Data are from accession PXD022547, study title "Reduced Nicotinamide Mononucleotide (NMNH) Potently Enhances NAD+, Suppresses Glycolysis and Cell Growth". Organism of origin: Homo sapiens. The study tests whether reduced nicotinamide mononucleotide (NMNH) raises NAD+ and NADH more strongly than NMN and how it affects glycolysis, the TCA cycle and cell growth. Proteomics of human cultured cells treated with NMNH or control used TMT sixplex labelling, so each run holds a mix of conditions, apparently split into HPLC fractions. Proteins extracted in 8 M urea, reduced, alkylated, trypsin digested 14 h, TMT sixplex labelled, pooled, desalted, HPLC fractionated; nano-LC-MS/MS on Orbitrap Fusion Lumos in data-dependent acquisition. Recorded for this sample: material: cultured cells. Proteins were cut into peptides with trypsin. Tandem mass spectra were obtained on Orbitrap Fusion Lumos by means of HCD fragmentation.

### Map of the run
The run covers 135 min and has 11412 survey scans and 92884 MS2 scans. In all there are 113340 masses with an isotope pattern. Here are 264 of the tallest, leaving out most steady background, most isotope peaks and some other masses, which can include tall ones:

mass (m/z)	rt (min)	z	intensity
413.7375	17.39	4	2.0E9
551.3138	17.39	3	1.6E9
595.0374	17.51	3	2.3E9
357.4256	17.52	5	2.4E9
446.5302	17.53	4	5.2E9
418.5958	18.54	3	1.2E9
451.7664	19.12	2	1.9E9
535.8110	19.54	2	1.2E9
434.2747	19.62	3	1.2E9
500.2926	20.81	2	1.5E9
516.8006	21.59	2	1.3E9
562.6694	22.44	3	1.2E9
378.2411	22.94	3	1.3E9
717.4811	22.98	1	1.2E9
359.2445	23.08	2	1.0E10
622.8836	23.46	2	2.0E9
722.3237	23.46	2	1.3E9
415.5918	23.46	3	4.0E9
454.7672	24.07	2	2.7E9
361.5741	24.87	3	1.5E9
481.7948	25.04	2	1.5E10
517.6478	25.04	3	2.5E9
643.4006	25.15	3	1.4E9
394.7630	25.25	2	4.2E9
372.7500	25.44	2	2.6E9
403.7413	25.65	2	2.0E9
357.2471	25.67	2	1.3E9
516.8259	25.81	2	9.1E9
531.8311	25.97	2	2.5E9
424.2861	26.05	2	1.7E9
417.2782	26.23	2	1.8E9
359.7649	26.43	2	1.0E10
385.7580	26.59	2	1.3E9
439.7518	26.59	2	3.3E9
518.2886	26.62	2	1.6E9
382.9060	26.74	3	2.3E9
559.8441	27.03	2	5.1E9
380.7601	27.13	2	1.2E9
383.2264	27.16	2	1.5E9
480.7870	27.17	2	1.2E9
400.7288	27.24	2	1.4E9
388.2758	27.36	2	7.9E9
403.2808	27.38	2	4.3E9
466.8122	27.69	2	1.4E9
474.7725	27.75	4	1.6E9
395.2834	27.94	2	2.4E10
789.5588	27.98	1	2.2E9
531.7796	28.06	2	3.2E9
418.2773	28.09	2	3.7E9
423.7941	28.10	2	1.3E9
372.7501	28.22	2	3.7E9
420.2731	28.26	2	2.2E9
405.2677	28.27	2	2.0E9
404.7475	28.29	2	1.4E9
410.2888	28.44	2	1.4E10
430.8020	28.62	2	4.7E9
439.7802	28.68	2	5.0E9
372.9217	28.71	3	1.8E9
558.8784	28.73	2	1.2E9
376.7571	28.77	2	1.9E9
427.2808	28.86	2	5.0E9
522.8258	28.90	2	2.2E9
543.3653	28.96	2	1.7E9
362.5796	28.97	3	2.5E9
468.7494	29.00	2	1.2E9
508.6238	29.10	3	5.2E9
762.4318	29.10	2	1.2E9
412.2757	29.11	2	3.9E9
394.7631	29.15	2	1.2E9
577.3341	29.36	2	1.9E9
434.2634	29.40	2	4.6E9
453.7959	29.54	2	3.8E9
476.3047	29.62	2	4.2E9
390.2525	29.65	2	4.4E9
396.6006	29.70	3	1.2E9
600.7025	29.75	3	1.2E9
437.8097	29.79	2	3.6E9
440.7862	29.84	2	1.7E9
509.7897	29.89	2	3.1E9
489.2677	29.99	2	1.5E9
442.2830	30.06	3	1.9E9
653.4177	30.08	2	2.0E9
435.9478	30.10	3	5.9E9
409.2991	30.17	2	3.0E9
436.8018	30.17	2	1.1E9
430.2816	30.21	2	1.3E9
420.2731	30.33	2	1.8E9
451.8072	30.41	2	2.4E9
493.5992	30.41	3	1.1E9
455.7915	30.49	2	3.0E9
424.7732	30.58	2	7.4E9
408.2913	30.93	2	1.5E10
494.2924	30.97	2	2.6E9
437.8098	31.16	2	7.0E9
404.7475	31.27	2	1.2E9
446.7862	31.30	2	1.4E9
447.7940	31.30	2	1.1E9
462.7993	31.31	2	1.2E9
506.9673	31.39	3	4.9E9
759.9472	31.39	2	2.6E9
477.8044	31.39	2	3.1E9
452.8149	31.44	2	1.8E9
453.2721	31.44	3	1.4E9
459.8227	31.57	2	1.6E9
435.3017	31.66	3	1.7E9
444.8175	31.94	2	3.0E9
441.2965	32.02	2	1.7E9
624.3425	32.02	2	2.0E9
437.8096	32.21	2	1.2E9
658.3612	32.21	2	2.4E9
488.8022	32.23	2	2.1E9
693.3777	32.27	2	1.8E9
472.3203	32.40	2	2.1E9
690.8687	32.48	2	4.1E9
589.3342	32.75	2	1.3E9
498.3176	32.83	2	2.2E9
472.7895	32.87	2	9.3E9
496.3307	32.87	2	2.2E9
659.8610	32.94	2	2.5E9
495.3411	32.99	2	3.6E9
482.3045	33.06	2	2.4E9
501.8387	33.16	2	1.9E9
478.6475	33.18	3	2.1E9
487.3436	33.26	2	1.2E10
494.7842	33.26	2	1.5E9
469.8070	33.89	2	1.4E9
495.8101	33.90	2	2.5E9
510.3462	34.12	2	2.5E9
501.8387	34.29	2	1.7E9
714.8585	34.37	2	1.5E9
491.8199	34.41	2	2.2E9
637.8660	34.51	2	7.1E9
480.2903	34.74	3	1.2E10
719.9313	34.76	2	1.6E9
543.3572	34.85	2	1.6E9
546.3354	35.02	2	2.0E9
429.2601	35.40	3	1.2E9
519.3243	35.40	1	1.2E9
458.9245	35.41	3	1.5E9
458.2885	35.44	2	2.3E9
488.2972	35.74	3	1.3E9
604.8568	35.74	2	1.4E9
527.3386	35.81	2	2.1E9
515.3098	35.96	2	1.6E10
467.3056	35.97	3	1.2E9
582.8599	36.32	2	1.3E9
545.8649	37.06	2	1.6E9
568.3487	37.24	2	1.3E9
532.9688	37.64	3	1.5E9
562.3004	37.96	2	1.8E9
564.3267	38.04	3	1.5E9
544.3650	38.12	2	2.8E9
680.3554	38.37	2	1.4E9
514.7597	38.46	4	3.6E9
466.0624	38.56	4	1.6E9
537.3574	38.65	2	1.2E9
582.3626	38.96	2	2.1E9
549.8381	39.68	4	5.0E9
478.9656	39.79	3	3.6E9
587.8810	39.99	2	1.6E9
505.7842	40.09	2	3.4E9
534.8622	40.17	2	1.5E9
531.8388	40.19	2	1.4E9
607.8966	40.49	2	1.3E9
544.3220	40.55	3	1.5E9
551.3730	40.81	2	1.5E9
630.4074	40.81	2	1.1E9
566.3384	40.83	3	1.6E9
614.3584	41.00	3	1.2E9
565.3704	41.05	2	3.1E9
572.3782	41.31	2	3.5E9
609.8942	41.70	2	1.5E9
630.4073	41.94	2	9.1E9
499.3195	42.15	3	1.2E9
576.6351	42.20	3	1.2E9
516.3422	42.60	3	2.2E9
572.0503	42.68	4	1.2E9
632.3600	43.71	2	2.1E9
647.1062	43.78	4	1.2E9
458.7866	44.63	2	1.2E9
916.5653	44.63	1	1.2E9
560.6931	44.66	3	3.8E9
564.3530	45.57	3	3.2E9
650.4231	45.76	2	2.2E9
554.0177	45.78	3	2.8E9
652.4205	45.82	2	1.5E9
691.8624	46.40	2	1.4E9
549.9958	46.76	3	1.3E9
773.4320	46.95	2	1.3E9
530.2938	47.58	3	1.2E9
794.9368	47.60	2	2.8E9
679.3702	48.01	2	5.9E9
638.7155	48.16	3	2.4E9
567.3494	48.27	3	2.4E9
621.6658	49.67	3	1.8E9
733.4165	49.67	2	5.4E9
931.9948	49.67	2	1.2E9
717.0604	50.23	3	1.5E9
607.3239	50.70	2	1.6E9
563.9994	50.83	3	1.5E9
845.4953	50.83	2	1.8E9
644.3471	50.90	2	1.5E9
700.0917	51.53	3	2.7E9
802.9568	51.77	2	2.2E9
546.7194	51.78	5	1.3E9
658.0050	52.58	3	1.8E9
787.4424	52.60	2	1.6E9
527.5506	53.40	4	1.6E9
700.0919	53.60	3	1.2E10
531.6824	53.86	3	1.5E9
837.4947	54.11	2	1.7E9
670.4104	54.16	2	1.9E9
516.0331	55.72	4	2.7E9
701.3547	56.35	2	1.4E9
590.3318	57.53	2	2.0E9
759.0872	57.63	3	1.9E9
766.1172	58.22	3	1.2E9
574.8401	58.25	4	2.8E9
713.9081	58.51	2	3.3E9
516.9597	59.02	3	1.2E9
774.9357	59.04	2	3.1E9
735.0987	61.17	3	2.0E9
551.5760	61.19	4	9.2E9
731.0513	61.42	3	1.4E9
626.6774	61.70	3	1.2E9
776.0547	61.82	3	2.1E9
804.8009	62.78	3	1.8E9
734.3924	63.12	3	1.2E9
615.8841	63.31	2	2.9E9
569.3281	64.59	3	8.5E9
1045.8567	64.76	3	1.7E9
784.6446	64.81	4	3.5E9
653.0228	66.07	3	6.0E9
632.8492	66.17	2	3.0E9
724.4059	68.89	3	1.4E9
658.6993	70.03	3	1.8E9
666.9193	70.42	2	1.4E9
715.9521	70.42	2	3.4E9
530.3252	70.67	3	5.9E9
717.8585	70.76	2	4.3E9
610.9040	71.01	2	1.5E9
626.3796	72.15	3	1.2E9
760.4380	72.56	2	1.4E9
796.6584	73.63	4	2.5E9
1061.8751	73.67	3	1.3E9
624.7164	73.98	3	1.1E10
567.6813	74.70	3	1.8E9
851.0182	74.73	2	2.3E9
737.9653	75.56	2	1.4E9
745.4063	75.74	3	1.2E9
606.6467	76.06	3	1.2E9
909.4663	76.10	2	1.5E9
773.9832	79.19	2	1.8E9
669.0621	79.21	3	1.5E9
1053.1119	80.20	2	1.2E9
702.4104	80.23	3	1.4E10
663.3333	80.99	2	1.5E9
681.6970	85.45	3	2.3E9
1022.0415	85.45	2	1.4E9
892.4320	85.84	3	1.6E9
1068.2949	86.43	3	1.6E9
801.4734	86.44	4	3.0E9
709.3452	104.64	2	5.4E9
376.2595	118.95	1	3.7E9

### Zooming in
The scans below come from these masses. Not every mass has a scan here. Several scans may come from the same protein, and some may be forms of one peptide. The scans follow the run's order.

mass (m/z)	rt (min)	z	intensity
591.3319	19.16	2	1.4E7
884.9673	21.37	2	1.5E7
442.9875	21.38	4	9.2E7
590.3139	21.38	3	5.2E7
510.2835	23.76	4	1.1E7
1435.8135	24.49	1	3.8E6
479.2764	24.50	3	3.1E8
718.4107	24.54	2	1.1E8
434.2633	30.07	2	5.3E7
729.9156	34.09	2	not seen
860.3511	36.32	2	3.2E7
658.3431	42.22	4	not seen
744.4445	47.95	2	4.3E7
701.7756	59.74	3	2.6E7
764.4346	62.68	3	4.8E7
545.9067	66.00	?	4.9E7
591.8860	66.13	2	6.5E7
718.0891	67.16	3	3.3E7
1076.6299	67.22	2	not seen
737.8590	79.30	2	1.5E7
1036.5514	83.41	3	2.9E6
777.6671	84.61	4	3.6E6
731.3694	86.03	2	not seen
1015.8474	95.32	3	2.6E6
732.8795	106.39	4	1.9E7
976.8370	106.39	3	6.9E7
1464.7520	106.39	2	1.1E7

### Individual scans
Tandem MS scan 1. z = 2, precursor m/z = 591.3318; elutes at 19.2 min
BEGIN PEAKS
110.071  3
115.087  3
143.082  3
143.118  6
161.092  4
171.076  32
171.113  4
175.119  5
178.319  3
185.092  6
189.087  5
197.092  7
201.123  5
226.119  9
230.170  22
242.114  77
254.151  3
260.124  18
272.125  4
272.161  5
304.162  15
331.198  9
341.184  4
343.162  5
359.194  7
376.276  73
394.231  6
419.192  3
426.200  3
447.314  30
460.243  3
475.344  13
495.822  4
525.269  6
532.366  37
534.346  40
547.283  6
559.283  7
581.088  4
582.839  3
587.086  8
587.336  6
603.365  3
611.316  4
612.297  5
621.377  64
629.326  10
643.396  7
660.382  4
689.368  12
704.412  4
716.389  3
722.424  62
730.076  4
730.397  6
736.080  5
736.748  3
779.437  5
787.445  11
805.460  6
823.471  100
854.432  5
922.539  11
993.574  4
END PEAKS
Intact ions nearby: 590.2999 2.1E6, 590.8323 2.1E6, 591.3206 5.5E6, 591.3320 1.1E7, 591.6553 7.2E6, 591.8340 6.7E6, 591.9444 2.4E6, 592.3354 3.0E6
Putative peptide: STAVTTSSAK[+229.1629] (99%)
Peaks accounted for:
143.118 → internal AV-CO
161.092 → a2
171.076 → b2-H2O
171.113 → internal AV
189.087 → b2
201.123 → internal VT
230.170 → whole tag
242.114 → b3-H2O
254.151 → internal TAV-H2O
260.124 → b3
272.161 → internal TAV
331.198 → a4
341.184 → b4-H2O
359.194 → b4
376.276 → y1
447.314 → y2
460.243 → b5
534.346 → y3
603.365 → y4-H2O
621.377 → y4
704.412 → y5-H2O
722.424 → y5
805.460 → y6-H2O
823.471 → y6
922.539 → y7
993.574 → y8

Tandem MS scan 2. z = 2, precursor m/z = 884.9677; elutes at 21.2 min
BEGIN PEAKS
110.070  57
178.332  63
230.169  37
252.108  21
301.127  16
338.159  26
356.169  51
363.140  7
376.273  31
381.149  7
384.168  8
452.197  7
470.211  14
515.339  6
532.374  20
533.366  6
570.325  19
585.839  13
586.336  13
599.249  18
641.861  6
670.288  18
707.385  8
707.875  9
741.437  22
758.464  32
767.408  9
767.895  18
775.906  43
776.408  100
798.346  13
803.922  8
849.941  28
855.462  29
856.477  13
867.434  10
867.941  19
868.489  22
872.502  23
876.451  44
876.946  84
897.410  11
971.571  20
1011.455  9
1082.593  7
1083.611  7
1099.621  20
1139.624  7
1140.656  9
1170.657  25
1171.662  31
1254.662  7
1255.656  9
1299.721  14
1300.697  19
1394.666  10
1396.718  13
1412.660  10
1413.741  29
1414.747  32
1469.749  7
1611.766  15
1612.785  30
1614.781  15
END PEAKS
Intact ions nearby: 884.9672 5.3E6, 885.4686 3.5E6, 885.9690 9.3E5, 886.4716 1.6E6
Putative peptide: AFHNEAQVNPERK[+229.1629] (99%)
Peaks accounted for:
110.070 → imm(H)
230.169 → whole tag
252.108 → internal HN
338.159 → b3-H2O
356.169 → b3
363.140 → internal HNE-H2O
376.273 → y1
381.149 → internal HNE
452.197 → b4-H2O
470.211 → b4
515.339 → y2-NH3
532.374 → y2
585.839 → y8 2+
586.336 → y8 2+ 13C
599.249 → b5
670.288 → b6
707.385 → y10 2+
741.437 → y4-NH3
758.464 → y4
767.408 → y11-NH3 2+
775.906 → y11 2+
798.346 → b7
872.502 → y5
876.451 → precursor-NH3 2+
876.946 → precursor-NH3 2+ 13C
897.410 → b8
971.571 → y6
1011.455 → b9
1082.593 → y7-NH3
1099.621 → y7
1170.657 → y8
1171.662 → y8 13C
1299.721 → y9
1396.718 → y10-NH3
1413.741 → y10
1414.747 → y10 13C

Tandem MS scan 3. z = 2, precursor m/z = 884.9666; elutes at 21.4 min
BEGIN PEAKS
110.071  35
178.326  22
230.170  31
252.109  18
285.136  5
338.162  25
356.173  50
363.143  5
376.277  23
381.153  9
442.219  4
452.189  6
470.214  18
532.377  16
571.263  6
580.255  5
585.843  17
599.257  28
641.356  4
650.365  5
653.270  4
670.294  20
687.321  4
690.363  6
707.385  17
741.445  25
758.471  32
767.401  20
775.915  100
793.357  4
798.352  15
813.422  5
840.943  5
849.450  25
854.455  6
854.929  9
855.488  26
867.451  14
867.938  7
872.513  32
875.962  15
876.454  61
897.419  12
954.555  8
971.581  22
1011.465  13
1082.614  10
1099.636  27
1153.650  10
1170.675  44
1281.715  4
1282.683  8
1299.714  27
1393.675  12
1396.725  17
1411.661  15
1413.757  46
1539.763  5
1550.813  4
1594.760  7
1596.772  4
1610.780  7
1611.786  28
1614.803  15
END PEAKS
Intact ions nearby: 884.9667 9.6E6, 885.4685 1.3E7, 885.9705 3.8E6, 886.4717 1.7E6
The same precursor as scan 2 and at about the same time. The peaks in common include that scan's y6, y7, y8, y8 2+, y9, y10, y10 2+ and y11 2+.
Putative peptide: AFHNEAQVNPERK[+229.1629] (99%)
Peaks accounted for:
110.071 → imm(H)
230.170 → whole tag
252.109 → internal HN
285.136 → internal FH
338.162 → b3-H2O
356.173 → b3
363.143 → internal HNE-H2O
376.277 → y1
381.153 → internal HNE
442.219 → a4
452.189 → internal HNEA
470.214 → b4
532.377 → y2
571.263 → a5
585.843 → y8 2+
599.257 → b5
641.356 → y9-H2O 2+
650.365 → y9 2+
653.270 → b6-NH3
670.294 → b6
707.385 → y10 2+
741.445 → y4-NH3
758.471 → y4
767.401 → y11-NH3 2+
775.915 → y11 2+
798.352 → b7
840.943 → y12-NH3 2+
849.450 → y12 2+
855.488 → y5-NH3
872.513 → y5
875.962 → precursor-H2O 2+
876.454 → precursor-NH3 2+
897.419 → b8
954.555 → y6-NH3
971.581 → y6
1011.465 → b9
1082.614 → y7-NH3
1099.636 → y7
1153.650 → y8-NH3
1170.675 → y8
1281.715 → y9-H2O
1282.683 → y9-NH3
1299.714 → y9
1396.725 → y10-NH3
1413.757 → y10
1550.813 → y11

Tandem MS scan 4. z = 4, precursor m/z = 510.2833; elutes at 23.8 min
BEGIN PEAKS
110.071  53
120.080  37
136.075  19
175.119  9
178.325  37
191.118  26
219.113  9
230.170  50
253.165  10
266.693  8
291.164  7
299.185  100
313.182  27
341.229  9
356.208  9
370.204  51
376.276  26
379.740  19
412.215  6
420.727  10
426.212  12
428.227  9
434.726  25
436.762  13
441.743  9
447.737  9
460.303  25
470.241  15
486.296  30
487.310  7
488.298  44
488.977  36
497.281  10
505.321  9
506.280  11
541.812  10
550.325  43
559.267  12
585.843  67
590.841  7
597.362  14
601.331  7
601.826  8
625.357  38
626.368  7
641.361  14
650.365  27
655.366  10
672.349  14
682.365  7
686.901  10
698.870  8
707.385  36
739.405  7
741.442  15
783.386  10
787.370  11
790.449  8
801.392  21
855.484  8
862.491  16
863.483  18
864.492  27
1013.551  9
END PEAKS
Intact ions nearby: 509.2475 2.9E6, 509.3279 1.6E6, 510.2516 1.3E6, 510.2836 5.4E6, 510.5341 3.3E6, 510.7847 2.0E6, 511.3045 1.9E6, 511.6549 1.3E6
Relative to scan 2, the neutral mass is about 269.18 Da heavier. The peaks in common include that scan's y1, y8 2+ and y10 2+. Moved by the same mass: that scan's b3 to 625.357 (b5 here), b4 to 739.405 (b6 here).
Putative peptide: LRAFHNEAQVNPERK[+229.1629] (99%)
Peaks accounted for:
110.071 → imm(H)
120.080 → imm(F)
191.118 → internal AF-CO
219.113 → internal AF
230.170 → whole tag
253.165 → b2-NH3
266.693 → y2 2+
313.182 → b5 2+
341.229 → b3
370.204 → b6 2+
376.276 → y1
379.740 → y4 2+
426.212 → b7-NH3 2+
434.726 → b7 2+
436.762 → y5 2+
460.303 → a4
470.241 → b8 2+
486.296 → y6 2+
488.298 → b4
541.812 → y7-NH3 2+
550.325 → y7 2+
585.843 → y8 2+
597.362 → a5
625.357 → b5
641.361 → y9-H2O 2+
650.365 → y9 2+
698.870 → y10-NH3 2+
707.385 → y10 2+
739.405 → b6
741.442 → y4-NH3
855.484 → y5-NH3

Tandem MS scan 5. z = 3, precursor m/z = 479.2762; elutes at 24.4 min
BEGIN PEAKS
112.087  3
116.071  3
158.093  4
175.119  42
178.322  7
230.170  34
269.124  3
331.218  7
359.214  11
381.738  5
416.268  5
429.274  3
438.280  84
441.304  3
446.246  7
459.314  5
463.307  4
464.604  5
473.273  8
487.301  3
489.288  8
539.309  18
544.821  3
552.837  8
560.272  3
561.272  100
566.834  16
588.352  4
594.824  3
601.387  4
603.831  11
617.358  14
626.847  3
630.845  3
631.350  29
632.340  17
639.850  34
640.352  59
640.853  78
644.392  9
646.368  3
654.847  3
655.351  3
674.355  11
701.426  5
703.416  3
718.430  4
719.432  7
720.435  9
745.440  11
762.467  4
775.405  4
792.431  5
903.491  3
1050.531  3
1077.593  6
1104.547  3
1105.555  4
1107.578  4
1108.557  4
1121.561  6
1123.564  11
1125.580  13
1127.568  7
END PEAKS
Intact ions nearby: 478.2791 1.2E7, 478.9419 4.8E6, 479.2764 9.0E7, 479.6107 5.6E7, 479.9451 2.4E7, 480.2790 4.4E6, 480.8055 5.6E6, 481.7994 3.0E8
Putative peptide: [+229.1629]-ESDITK[+229.1629]ER (99%)
Peaks accounted for:
112.087 → imm(R-NH3)
158.093 → y1-NH3
175.119 → y1
230.170 → whole tag
359.214 → b1
381.738 → y4 2+
429.274 → y5-H2O 2+
438.280 → y5 2+
441.304 → internal TK[+229.1629]-H2O
446.246 → b2
459.314 → internal TK[+229.1629]
473.273 → precursor-H2O 3+
539.309 → y7 2+
561.272 → b3
566.834 → b6 2+
588.352 → internal TK[+229.1629]E
631.350 → b7 2+
644.392 → y3-NH3
674.355 → b4
745.440 → y4-NH3
762.467 → y4
775.405 → b5

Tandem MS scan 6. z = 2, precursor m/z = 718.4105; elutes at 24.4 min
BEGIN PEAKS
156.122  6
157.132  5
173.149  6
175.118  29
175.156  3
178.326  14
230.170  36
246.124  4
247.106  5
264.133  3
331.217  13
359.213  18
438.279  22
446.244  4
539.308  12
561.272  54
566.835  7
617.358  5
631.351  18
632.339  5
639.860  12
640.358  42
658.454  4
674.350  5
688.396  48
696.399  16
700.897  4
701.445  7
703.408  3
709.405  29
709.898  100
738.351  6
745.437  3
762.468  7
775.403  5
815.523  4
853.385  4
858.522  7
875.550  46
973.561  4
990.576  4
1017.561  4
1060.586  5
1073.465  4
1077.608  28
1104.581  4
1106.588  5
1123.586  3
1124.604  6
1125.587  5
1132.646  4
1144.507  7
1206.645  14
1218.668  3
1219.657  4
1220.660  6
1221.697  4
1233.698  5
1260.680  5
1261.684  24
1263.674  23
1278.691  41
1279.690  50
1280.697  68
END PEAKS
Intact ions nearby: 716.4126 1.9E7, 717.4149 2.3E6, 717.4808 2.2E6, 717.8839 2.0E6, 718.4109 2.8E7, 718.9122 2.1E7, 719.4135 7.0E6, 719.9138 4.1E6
Same neutral mass as scan 5, at another charge and at about the same time. Shared peaks include scan 5's b4, b5, b6 2+, b7 2+, y1, y4, y5 2+ and y7 2+.
Putative peptide: [+229.1629]-ESDITK[+229.1629]ER (99%)
Peaks accounted for:
175.118 → y1
230.170 → whole tag
331.217 → a1
359.213 → b1
438.279 → y5 2+
446.244 → b2
539.308 → y7 2+
561.272 → b3
566.835 → b6 2+
631.351 → b7 2+
674.350 → b4
709.405 → precursor-H2O 2+
709.898 → precursor-NH3 2+
745.437 → y4-NH3
762.468 → y4
775.403 → b5
858.522 → y5-NH3
875.550 → y5
990.576 → y6
1060.586 → y7-NH3
1077.608 → y7

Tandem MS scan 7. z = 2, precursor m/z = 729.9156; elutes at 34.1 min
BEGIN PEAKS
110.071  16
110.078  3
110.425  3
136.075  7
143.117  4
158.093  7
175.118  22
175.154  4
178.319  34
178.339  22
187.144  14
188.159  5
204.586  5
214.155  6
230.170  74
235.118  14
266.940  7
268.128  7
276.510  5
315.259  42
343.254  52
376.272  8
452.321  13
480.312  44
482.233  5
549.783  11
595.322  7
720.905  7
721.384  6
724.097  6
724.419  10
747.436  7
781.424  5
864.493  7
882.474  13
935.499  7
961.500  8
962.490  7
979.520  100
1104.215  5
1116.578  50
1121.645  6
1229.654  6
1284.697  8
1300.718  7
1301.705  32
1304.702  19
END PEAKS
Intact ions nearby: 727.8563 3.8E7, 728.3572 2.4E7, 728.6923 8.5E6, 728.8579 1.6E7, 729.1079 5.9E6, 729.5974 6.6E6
Putative peptide: [+229.1629]-IHPTSVISGYR (99%)
Peaks accounted for:
110.071 → imm(H)
136.075 → imm(Y)
158.093 → y1-NH3
175.118 → y1
230.170 → whole tag
235.118 → internal HP
315.259 → a1
343.254 → b1
452.321 → a2
480.312 → b2
482.233 → y4
549.783 → y10-H2O 2+
595.322 → y5
720.905 → precursor-H2O 2+
747.436 → b5-H2O
781.424 → y7
882.474 → y8
961.500 → y9-H2O
962.490 → y9-NH3
979.520 → y9
1116.578 → y10
1121.645 → b9
1284.697 → b10

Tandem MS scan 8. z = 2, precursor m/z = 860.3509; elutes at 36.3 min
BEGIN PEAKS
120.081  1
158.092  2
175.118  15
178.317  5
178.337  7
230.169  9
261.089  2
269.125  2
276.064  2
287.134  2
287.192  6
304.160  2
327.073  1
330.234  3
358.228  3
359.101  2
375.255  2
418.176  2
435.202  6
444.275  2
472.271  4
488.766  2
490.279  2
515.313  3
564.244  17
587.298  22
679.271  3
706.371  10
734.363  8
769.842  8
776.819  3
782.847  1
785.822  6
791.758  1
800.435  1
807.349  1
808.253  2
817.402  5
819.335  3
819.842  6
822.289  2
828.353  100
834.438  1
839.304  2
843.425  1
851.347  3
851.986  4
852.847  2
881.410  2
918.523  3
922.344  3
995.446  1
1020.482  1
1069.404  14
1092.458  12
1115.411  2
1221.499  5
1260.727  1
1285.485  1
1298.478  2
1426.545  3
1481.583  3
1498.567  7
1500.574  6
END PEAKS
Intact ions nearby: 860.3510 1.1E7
Putative peptide: [+229.1629]-GANDFM[+15.9949]C[+57.0215]DEMER (99%)
Peaks accounted for:
120.081 → imm(F)
158.092 → y1-NH3
175.118 → y1
230.169 → whole tag
287.134 → y2-NH3
287.192 → b1
304.160 → y2
330.234 → a2
358.228 → b2
418.176 → y3-NH3
435.202 → y3
444.275 → a3
472.271 → b3
564.244 → y4
587.298 → b4
679.271 → y5
706.371 → a5
734.363 → b5
817.402 → b6-CH4SO
828.353 → precursor-CH4SO 2+
839.304 → y6
851.347 → precursor-H2O 2+
881.410 → b6
922.344 → y7-CH4SO
1069.404 → y8-CH4SO
1092.458 → b8-CH4SO
1221.499 → b9-CH4SO
1298.478 → y10-CH4SO
1481.583 → b11-CH4SO

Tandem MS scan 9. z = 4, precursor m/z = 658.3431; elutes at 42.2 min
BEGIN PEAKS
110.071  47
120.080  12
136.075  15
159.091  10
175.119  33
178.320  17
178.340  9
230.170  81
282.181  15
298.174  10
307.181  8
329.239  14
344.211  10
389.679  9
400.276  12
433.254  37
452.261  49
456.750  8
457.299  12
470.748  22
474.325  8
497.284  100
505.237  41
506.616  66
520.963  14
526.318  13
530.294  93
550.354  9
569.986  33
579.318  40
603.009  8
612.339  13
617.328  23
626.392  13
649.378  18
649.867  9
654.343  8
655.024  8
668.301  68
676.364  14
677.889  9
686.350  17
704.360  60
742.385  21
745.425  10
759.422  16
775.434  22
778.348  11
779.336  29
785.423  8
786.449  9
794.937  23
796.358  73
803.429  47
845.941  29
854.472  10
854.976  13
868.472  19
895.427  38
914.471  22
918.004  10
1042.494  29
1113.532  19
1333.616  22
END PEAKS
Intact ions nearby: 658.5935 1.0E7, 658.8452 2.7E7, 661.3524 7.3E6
Putative peptide: [+229.1629]-VAGC[+57.0215]SVHK[+229.1629]GYAFVQYSNER (99%)
Peaks accounted for:
110.071 → imm(H)
120.080 → imm(F)
136.075 → imm(Y)
175.119 → y1
230.170 → whole tag
329.239 → b1
389.679 → y6-H2O 2+
400.276 → b2
433.254 → b8 3+
452.261 → b9 3+
457.299 → b3
470.748 → b7 2+
505.237 → y4
506.616 → b10 3+
530.294 → b11 3+
579.318 → b12 3+
612.339 → b13 3+
617.328 → b4
649.378 → b8 2+
655.024 → b14 3+
668.301 → y5
676.364 → a5
677.889 → b9 2+
686.350 → b5-H2O
704.360 → b5
759.422 → b10 2+
775.434 → a6
778.348 → y6-H2O
779.336 → y6-NH3
785.423 → b6-H2O
794.937 → b11 2+
796.358 → y6
803.429 → b6
845.941 → y12 2+
868.472 → b12 2+
895.427 → y7
914.471 → y13 2+
918.004 → b13 2+
1042.494 → y8
1113.532 → y9
1333.616 → y11

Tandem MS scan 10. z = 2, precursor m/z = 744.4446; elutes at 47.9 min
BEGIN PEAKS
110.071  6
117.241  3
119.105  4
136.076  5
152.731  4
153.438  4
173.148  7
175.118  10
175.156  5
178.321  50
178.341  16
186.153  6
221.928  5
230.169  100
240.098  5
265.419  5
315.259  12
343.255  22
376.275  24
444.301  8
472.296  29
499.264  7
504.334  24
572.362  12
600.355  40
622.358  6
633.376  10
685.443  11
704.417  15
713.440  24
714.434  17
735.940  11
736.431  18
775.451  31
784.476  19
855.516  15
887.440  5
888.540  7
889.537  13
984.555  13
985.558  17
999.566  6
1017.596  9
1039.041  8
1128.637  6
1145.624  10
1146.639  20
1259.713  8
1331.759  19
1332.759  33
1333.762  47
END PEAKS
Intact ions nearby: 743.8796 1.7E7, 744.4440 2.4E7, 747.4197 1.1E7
Putative peptide: [+229.1629]-LEQIAAEQK[+229.1629] (99%)
Peaks accounted for:
230.169 → whole tag
315.259 → a1
343.255 → b1
376.275 → y1
444.301 → a2
472.296 → b2
504.334 → y2
572.362 → a3
600.355 → b3
633.376 → y3
685.443 → a4
704.417 → y4
713.440 → b4
775.451 → y5
784.476 → b5
855.516 → b6
888.540 → y6
984.555 → b7
999.566 → y7-NH3

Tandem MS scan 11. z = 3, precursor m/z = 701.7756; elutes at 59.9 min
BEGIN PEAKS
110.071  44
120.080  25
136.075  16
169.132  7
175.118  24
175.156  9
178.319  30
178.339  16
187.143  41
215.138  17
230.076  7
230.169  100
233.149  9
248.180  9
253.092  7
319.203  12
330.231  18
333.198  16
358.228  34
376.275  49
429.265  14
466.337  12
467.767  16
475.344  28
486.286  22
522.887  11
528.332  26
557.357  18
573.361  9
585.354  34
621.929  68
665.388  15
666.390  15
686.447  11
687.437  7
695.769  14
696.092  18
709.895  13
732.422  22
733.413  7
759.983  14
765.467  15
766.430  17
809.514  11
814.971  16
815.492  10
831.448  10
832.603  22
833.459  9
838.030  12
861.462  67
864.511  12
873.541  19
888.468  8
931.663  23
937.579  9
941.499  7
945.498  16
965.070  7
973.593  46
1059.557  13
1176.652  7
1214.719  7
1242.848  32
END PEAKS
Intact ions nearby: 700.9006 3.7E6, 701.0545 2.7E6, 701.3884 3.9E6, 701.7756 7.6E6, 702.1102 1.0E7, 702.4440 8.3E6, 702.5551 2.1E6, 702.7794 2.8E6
Putative peptide: [+229.1629]-QAGVFEPTIVK[+229.1629]VK[+229.1629] (99%)
Peaks accounted for:
120.080 → imm(F)
187.143 → internal TI-CO
215.138 → internal TI
230.169 → whole tag
330.231 → a1
358.228 → b1
376.275 → y1
429.265 → b2
466.337 → y4 2+
475.344 → y2
486.286 → b3
522.887 → y5 2+
557.357 → a4
585.354 → b4
621.929 → y7 2+
686.447 → y8 2+
695.769 → precursor-H2O 3+
696.092 → precursor-NH3 3+
732.422 → b5
759.983 → y9 2+
809.514 → y10 2+
832.603 → y3
838.030 → y11 2+
861.462 → b6
864.511 → b12 2+
873.541 → y12 2+
931.663 → y4
941.499 → b7-NH3
1059.557 → b8
1242.848 → y7

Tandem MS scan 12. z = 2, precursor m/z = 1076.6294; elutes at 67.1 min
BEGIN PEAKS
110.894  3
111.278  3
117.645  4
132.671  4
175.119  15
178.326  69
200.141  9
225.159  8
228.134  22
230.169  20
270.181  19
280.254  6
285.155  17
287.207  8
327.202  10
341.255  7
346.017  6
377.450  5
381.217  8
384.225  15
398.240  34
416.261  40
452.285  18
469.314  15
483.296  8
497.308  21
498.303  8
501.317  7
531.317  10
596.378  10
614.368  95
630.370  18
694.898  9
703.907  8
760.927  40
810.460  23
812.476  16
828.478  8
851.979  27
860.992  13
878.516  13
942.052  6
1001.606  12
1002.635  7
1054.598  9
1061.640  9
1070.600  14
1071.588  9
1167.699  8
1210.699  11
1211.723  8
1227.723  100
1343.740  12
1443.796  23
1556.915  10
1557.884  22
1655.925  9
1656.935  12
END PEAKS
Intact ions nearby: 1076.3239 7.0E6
Putative peptide: LGVQVVITDPEK[+229.1629]LDQIR (99%)
Peaks accounted for:
175.119 → y1
200.141 → internal VQ-CO
228.134 → internal VQ
230.169 → whole tag
270.181 → b3
285.155 → internal GVQ
327.202 → internal VQV
381.217 → b4-NH3
384.225 → internal GVQV
398.240 → b4
416.261 → y3
469.314 → a5
497.308 → b5
596.378 → b6
614.368 → y8 2+
812.476 → internal PEK[+229.1629]LD
828.478 → y12 2+
942.052 → y14 2+
1210.699 → y8-NH3
1227.723 → y8
1443.796 → y10

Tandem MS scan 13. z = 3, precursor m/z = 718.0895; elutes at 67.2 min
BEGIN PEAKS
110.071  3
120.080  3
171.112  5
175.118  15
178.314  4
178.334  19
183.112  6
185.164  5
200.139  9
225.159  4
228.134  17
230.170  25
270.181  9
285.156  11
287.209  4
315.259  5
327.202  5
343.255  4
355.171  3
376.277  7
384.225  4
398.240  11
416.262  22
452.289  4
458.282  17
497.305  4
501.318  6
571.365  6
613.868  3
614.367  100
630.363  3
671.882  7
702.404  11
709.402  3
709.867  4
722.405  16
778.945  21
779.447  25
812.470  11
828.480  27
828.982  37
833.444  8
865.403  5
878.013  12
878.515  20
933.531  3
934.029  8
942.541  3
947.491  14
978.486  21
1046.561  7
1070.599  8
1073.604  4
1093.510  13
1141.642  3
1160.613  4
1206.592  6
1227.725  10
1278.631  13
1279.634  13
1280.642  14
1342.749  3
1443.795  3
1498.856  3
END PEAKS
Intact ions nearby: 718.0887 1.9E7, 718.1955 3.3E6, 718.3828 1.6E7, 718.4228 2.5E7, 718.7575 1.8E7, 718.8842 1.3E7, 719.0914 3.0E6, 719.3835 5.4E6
The same neutral mass as scan 12, in a different charge state and at about the same time. The peaks in common include that scan's b4, b5, y1, y3, y8, y8 2+, y10 and y12 2+.
Putative peptide: LGVQVVITDPEK[+229.1629]LDQIR (99%)
Peaks accounted for:
171.112 → b2
175.118 → y1
230.170 → whole tag
270.181 → b3
285.156 → internal GVQ
327.202 → internal VQV
384.225 → internal GVQV
398.240 → b4
416.262 → y3
497.305 → b5
501.318 → y6 2+
614.367 → y8 2+
671.882 → y9 2+
722.405 → y10 2+
778.945 → y11 2+
779.447 → y11 2+ 13C
812.470 → internal PEK[+229.1629]LD
828.480 → y12 2+
828.982 → y12 2+ 13C
878.013 → y13 2+
878.515 → y13 2+ 13C
933.531 → y14-NH3 2+
1227.725 → y8
1342.749 → y9
1443.795 → y10

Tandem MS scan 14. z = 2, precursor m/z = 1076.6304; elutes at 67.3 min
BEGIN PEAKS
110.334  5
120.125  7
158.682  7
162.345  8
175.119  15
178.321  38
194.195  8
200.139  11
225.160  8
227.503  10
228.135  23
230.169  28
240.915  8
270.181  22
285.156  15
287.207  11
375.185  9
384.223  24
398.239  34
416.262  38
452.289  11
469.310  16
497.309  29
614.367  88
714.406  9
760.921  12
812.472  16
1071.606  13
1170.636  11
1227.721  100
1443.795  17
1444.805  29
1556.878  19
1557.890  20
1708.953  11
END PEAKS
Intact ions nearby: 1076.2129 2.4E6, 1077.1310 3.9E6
The same neutral mass as scan 13, in a different charge state and at about the same time. Recurring here: scan 13's b3, b4, b5, y1, y3, y8, y8 2+ and y10.
Putative peptide: LGVQVVITDPEK[+229.1629]LDQIR (99%)
Peaks accounted for:
175.119 → y1
200.139 → internal VQ-CO
228.135 → internal VQ
230.169 → whole tag
270.181 → b3
285.156 → internal GVQ
384.223 → internal GVQV
398.239 → b4
416.262 → y3
469.310 → a5
497.309 → b5
614.367 → y8 2+
812.472 → internal PEK[+229.1629]LD
1227.721 → y8
1443.795 → y10
1444.805 → y10 13C
1556.878 → y11
1557.890 → y11 13C

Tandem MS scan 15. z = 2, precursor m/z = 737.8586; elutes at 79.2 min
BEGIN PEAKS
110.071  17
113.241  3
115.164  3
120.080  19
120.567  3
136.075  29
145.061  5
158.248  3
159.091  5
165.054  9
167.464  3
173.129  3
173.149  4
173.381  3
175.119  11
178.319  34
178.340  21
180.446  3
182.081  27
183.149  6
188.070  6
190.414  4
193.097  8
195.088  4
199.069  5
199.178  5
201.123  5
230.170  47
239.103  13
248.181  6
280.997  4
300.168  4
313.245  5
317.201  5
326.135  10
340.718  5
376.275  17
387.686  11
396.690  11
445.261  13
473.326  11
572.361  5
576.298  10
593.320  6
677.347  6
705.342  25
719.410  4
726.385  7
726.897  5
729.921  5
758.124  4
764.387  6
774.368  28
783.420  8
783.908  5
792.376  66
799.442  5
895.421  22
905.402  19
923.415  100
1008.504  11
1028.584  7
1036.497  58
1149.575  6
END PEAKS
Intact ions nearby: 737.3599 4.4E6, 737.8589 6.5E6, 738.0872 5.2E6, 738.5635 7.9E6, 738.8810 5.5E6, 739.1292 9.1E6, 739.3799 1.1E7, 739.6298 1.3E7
Putative peptide: [+229.1629]-SQMESMLISGY (99%)
Peaks accounted for:
136.075 → imm(Y)
145.061 → internal SG
173.129 → internal IS-CO
182.081 → y1
201.123 → internal IS
230.170 → whole tag
239.103 → y2
317.201 → b1
326.135 → y3
445.261 → b2
576.298 → b3
677.347 → a4
705.342 → b4
774.368 → b5-H2O
792.376 → b5
895.421 → a6
905.402 → b6-H2O
923.415 → b6
1008.504 → a7
1036.497 → b7
1149.575 → b8

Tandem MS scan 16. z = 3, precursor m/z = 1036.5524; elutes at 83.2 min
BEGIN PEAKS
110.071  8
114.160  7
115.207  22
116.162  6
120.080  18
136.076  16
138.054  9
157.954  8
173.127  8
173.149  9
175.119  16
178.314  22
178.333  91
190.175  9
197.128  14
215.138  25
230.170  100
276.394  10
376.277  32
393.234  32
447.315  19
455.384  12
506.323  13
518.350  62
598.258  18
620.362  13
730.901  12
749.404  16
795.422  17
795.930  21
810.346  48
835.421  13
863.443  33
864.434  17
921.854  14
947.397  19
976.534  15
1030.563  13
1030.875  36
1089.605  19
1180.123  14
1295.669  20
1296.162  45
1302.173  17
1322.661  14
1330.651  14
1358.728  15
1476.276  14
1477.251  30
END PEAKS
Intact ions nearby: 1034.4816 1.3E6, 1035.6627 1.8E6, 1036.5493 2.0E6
Putative peptide: [+229.1629]-YINENLIVNTDELGRDC[+57.0215]LIN[+0.9840]AAK[+229.1629] (90%)
Peaks accounted for:
136.076 → imm(Y)
230.170 → whole tag
376.277 → y1
393.234 → b1
447.315 → y2
506.323 → b2
518.350 → y3
620.362 → b3
730.901 → y11 2+
749.404 → b4
795.422 → y12 2+
795.930 → y12 2+ 13C
863.443 → b5
976.534 → b6
1030.563 → precursor-H2O 3+
1030.875 → precursor-NH3 3+
1089.605 → b7
1180.123 → y19 2+
1295.669 → b20 2+
1296.162 → b20 2+ 13C
1322.661 → b21-NH3 2+

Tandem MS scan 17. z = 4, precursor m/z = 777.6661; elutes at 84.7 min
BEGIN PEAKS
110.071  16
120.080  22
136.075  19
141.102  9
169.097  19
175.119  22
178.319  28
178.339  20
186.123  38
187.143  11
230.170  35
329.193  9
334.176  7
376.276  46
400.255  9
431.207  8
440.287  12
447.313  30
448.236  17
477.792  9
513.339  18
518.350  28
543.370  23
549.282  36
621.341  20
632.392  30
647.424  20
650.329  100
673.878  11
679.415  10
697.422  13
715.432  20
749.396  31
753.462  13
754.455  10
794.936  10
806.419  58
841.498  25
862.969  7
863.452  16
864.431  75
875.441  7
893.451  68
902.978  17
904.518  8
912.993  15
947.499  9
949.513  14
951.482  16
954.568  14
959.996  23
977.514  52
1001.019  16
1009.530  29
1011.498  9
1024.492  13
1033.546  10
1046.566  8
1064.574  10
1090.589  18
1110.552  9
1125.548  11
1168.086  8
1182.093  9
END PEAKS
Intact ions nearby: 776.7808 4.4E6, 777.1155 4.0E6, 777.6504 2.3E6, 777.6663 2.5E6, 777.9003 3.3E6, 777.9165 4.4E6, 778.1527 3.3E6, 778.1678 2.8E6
Same neutral mass as scan 16, in a different charge state. A modification may sit on another residue here, which would move the fragments between the two sites. Shared peaks include scan 16's y1, y2 and y3.
Putative peptide: [+229.1629]-YIN[+0.9840]ENLIVNTDELGRDC[+57.0215]LINAAK[+229.1629] (55%); alternatively [+229.1629]-YINEN[+0.9840]LIVNTDELGRDC[+57.0215]LINAAK[+229.1629] (45%)
The peaks do not settle the modification site.
Peaks accounted for (first sequence):
136.075 → imm(Y)
230.170 → whole tag
376.276 → y1
440.287 → internal NLIV
447.313 → y2
518.350 → y3
621.341 → b3
632.392 → y4
673.878 → y10 2+
794.936 → y12 2+
864.431 → b5
902.978 → y14 2+
949.513 → a6
951.482 → y15-NH3 2+
959.996 → y15 2+
977.514 → b6
1001.019 → y16-NH3 2+
1009.530 → y16 2+
1090.589 → b7
1125.548 → b17 2+
1182.093 → b18 2+

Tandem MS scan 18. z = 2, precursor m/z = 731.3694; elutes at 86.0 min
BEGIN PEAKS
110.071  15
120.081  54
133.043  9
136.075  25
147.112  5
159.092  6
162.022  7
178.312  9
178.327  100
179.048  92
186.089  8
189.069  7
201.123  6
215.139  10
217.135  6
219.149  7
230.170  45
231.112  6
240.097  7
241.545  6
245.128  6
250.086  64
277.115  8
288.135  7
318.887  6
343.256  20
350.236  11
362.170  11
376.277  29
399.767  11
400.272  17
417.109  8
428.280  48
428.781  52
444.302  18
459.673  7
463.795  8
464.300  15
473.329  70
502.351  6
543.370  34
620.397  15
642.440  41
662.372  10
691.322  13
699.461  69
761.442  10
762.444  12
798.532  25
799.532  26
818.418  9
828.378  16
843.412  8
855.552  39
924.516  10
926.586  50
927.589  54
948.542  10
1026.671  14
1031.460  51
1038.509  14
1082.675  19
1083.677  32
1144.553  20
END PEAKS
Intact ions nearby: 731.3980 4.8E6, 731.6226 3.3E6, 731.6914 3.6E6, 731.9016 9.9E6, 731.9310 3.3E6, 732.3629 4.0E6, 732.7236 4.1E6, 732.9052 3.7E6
Putative peptide: unassigned

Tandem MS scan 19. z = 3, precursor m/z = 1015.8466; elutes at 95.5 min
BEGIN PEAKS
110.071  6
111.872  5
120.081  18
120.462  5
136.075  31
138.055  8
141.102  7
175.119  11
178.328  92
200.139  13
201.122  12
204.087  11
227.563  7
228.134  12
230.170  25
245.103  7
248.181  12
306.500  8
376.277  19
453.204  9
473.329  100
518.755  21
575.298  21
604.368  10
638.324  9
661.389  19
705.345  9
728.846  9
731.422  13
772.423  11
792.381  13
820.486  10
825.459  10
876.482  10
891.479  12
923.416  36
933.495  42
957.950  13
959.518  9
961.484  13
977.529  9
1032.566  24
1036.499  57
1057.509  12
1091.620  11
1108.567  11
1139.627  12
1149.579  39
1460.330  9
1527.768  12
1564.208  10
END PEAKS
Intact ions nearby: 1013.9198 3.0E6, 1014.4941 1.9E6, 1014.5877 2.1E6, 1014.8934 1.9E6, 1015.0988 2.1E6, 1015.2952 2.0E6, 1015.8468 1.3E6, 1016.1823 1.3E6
Compared with scan 15, the neutral mass is about 1570.82 Da heavier. Recurring here: that scan's b4, b5, b6, b7 and b8.
Putative peptide: [+229.1629]-SQMESMLISGYALNC[+57.0215]VVGSQGMPK[+229.1629] (99%)
Peaks accounted for:
136.075 → imm(Y)
200.139 → internal LN-CO
201.122 → internal IS
228.134 → internal LN
230.170 → whole tag
376.277 → y1
473.329 → y2
604.368 → y3
661.389 → y4
705.345 → b4
772.423 → y5-NH3
792.381 → b5
876.482 → y6
923.416 → b6
933.495 → y7
1032.566 → y8
1036.499 → b7
1149.579 → b8

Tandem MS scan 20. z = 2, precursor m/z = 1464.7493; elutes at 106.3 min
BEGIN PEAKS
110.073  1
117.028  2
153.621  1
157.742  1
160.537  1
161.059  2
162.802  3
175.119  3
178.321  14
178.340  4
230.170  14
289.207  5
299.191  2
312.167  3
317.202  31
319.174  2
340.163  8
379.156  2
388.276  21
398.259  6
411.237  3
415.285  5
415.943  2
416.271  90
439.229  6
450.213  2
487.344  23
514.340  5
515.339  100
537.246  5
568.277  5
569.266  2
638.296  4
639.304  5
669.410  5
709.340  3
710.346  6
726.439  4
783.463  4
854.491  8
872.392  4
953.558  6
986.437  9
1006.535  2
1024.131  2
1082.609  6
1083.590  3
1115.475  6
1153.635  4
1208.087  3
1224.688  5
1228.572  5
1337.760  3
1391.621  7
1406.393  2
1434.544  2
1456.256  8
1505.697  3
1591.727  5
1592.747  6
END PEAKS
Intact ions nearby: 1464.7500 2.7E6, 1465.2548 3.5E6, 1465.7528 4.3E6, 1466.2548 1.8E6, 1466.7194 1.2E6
Putative peptide: [+229.1629]-SVVPGGGAVEAALSIYLENYATSMGSR (99%)
Peaks accounted for:
175.119 → y1
230.170 → whole tag
289.207 → a1
317.202 → b1
319.174 → y3
340.163 → internal PGGGA
388.276 → a2
398.259 → b2-H2O
416.271 → b2
439.229 → internal PGGGAV
450.213 → y4
487.344 → a3
515.339 → b3
537.246 → y5
638.296 → y6
669.410 → b5
709.340 → y7
726.439 → b6
783.463 → b7
854.491 → b8
872.392 → y8
953.558 → b9
986.437 → y9
1082.609 → b10
1115.475 → y10
1153.635 → b11
1224.688 → b12
1228.572 → y11
1337.760 → b13
1391.621 → y12
1456.256 → precursor-NH3 2+
1591.727 → y14

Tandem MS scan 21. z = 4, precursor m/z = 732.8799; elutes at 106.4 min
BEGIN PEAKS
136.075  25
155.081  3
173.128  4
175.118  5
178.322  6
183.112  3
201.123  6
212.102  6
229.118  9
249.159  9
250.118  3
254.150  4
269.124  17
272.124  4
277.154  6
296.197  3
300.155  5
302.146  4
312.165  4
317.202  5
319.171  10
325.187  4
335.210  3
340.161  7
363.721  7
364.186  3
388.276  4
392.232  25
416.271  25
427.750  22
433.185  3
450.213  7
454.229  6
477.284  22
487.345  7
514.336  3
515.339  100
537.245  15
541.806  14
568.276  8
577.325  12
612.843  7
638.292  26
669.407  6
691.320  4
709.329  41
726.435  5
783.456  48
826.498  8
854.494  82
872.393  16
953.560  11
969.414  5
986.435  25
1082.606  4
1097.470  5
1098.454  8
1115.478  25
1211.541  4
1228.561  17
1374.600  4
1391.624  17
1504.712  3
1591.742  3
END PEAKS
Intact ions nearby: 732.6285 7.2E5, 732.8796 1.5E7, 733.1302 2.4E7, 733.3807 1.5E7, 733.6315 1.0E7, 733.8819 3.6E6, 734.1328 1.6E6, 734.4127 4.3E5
Same neutral mass as scan 20, in a different charge state and at about the same time. Recurring here: that scan's y6, y7, y8, y9, y10, y11, y12 and y14.
Putative peptide: [+229.1629]-SVVPGGGAVEAALSIYLENYATSMGSR (99%)
Peaks accounted for:
136.075 → imm(Y)
155.081 → internal PG
173.128 → internal LS-CO
175.118 → y1
183.112 → internal LS-H2O
201.123 → internal LS
212.102 → internal PGG
229.118 → internal VE
249.159 → internal IY-CO
254.150 → internal VPG
269.124 → y5 2+
272.124 → internal EAA
277.154 → internal IY
296.197 → internal VVP
300.155 → internal AVE
302.146 → y3-NH3
317.202 → b1
319.171 → y3
340.161 → internal PGGGA
364.186 → internal SIY
388.276 → a2
416.271 → b2
433.185 → y4-NH3
450.213 → y4
487.345 → a3
515.339 → b3
537.245 → y5
638.292 → y6
669.407 → b5
691.320 → y7-H2O
709.329 → y7
726.435 → b6
783.456 → b7
826.498 → a8
854.494 → b8
872.393 → y8
953.560 → b9
969.414 → y9-NH3
986.435 → y9
1082.606 → b10
1097.470 → y10-H2O
1098.454 → y10-NH3
1115.478 → y10
1211.541 → y11-NH3
1228.561 → y11
1374.600 → y12-NH3
1391.624 → y12
1504.712 → y13
1591.742 → y14

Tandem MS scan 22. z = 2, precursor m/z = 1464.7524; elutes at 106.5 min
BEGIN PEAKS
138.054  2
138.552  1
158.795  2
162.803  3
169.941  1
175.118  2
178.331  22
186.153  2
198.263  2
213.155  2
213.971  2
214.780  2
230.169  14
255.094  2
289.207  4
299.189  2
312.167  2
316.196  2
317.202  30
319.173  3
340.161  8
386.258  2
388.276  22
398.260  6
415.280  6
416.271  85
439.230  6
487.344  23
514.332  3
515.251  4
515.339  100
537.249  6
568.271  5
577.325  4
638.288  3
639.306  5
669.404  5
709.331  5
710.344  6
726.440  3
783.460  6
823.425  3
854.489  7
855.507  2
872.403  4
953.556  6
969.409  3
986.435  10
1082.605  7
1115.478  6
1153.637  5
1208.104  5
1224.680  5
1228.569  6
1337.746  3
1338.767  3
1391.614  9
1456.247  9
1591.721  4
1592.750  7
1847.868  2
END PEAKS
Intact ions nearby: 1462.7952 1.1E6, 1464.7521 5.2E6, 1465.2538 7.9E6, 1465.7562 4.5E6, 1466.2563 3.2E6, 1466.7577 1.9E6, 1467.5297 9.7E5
Same neutral mass as scan 21, in a different charge state and at about the same time. Recurring here: that scan's y6, y7, y8, y9, y10, y11, y12 and y14.
Putative peptide: [+229.1629]-SVVPGGGAVEAALSIYLENYATSMGSR (99%)
Peaks accounted for:
175.118 → y1
230.169 → whole tag
289.207 → a1
317.202 → b1
319.173 → y3
340.161 → internal PGGGA
388.276 → a2
398.260 → b2-H2O
416.271 → b2
439.230 → internal PGGGAV
487.344 → a3
515.339 → b3
537.249 → y5
638.288 → y6
669.404 → b5
709.331 → y7
726.440 → b6
783.460 → b7
854.489 → b8
872.403 → y8
953.556 → b9
969.409 → y9-NH3
986.435 → y9
1082.605 → b10
1115.478 → y10
1153.637 → b11
1224.680 → b12
1228.569 → y11
1337.746 → b13
1391.614 → y12
1456.247 → precursor-NH3 2+
1591.721 → y14

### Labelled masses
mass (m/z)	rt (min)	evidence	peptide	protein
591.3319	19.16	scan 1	STAVTTSSAK[+229.1629]	RALY
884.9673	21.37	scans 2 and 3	AFHNEAQVNPERK[+229.1629]	TCP1
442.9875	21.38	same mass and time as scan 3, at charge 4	AFHNEAQVNPERK[+229.1629]	TCP1
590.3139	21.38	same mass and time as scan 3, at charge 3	AFHNEAQVNPERK[+229.1629]	TCP1
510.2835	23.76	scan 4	LRAFHNEAQVNPERK[+229.1629]	TCP1
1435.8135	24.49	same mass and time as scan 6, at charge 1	[+229.1629]-ESDITK[+229.1629]ER	TCP1
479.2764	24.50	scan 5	[+229.1629]-ESDITK[+229.1629]ER	TCP1
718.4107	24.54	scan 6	[+229.1629]-ESDITK[+229.1629]ER	TCP1
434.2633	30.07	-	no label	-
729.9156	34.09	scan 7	[+229.1629]-IHPTSVISGYR	TCP1
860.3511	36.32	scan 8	[+229.1629]-GANDFM[+15.9949]C[+57.0215]DEMER	TCP1
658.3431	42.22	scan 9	[+229.1629]-VAGC[+57.0215]SVHK[+229.1629]GYAFVQYSNER	RALY
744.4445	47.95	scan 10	[+229.1629]-LEQIAAEQK[+229.1629]	RALY
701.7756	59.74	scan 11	[+229.1629]-QAGVFEPTIVK[+229.1629]VK[+229.1629]	TCP1
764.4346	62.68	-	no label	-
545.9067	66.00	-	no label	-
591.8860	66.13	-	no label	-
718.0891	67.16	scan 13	LGVQVVITDPEK[+229.1629]LDQIR	TCP1
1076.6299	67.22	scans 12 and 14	LGVQVVITDPEK[+229.1629]LDQIR	TCP1
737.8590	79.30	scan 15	[+229.1629]-SQMESMLISGY	TCP1
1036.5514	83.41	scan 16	[+229.1629]-YINENLIVNTDELGRDC[+57.0215]LIN[+0.9840]AAK[+229.1629]	TCP1
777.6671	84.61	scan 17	[+229.1629]-YIN[+0.9840]ENLIVNTDELGRDC[+57.0215]LINAAK[+229.1629] (site uncertain)	TCP1
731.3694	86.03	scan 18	no label	-
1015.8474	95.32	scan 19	[+229.1629]-SQMESMLISGYALNC[+57.0215]VVGSQGMPK[+229.1629]	TCP1
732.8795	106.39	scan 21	[+229.1629]-SVVPGGGAVEAALSIYLENYATSMGSR	TCP1
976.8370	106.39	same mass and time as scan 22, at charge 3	[+229.1629]-SVVPGGGAVEAALSIYLENYATSMGSR	TCP1
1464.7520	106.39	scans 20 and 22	[+229.1629]-SVVPGGGAVEAALSIYLENYATSMGSR	TCP1

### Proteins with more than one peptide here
- Scans 1, 9 and 10: 3 peptides of RNA-binding protein Raly (RALY, Q9UKM9). These scans cover residues 48-66, 170-179 and 208-216 of its 306 residues.
- Scans 2, 3, 4, 5, 6, 7, 8, 11, 12, 13, 14, 15, 16, 17, 19, 20, 21 and 22: 11 peptides of T-complex protein 1 subunit alpha (TCP1, P17987). These scans cover residues 112-122, 131-153, 204-227, 248-264, 267-274, 379-390, 407-433, 467-481 and 500-512 of its 556 residues.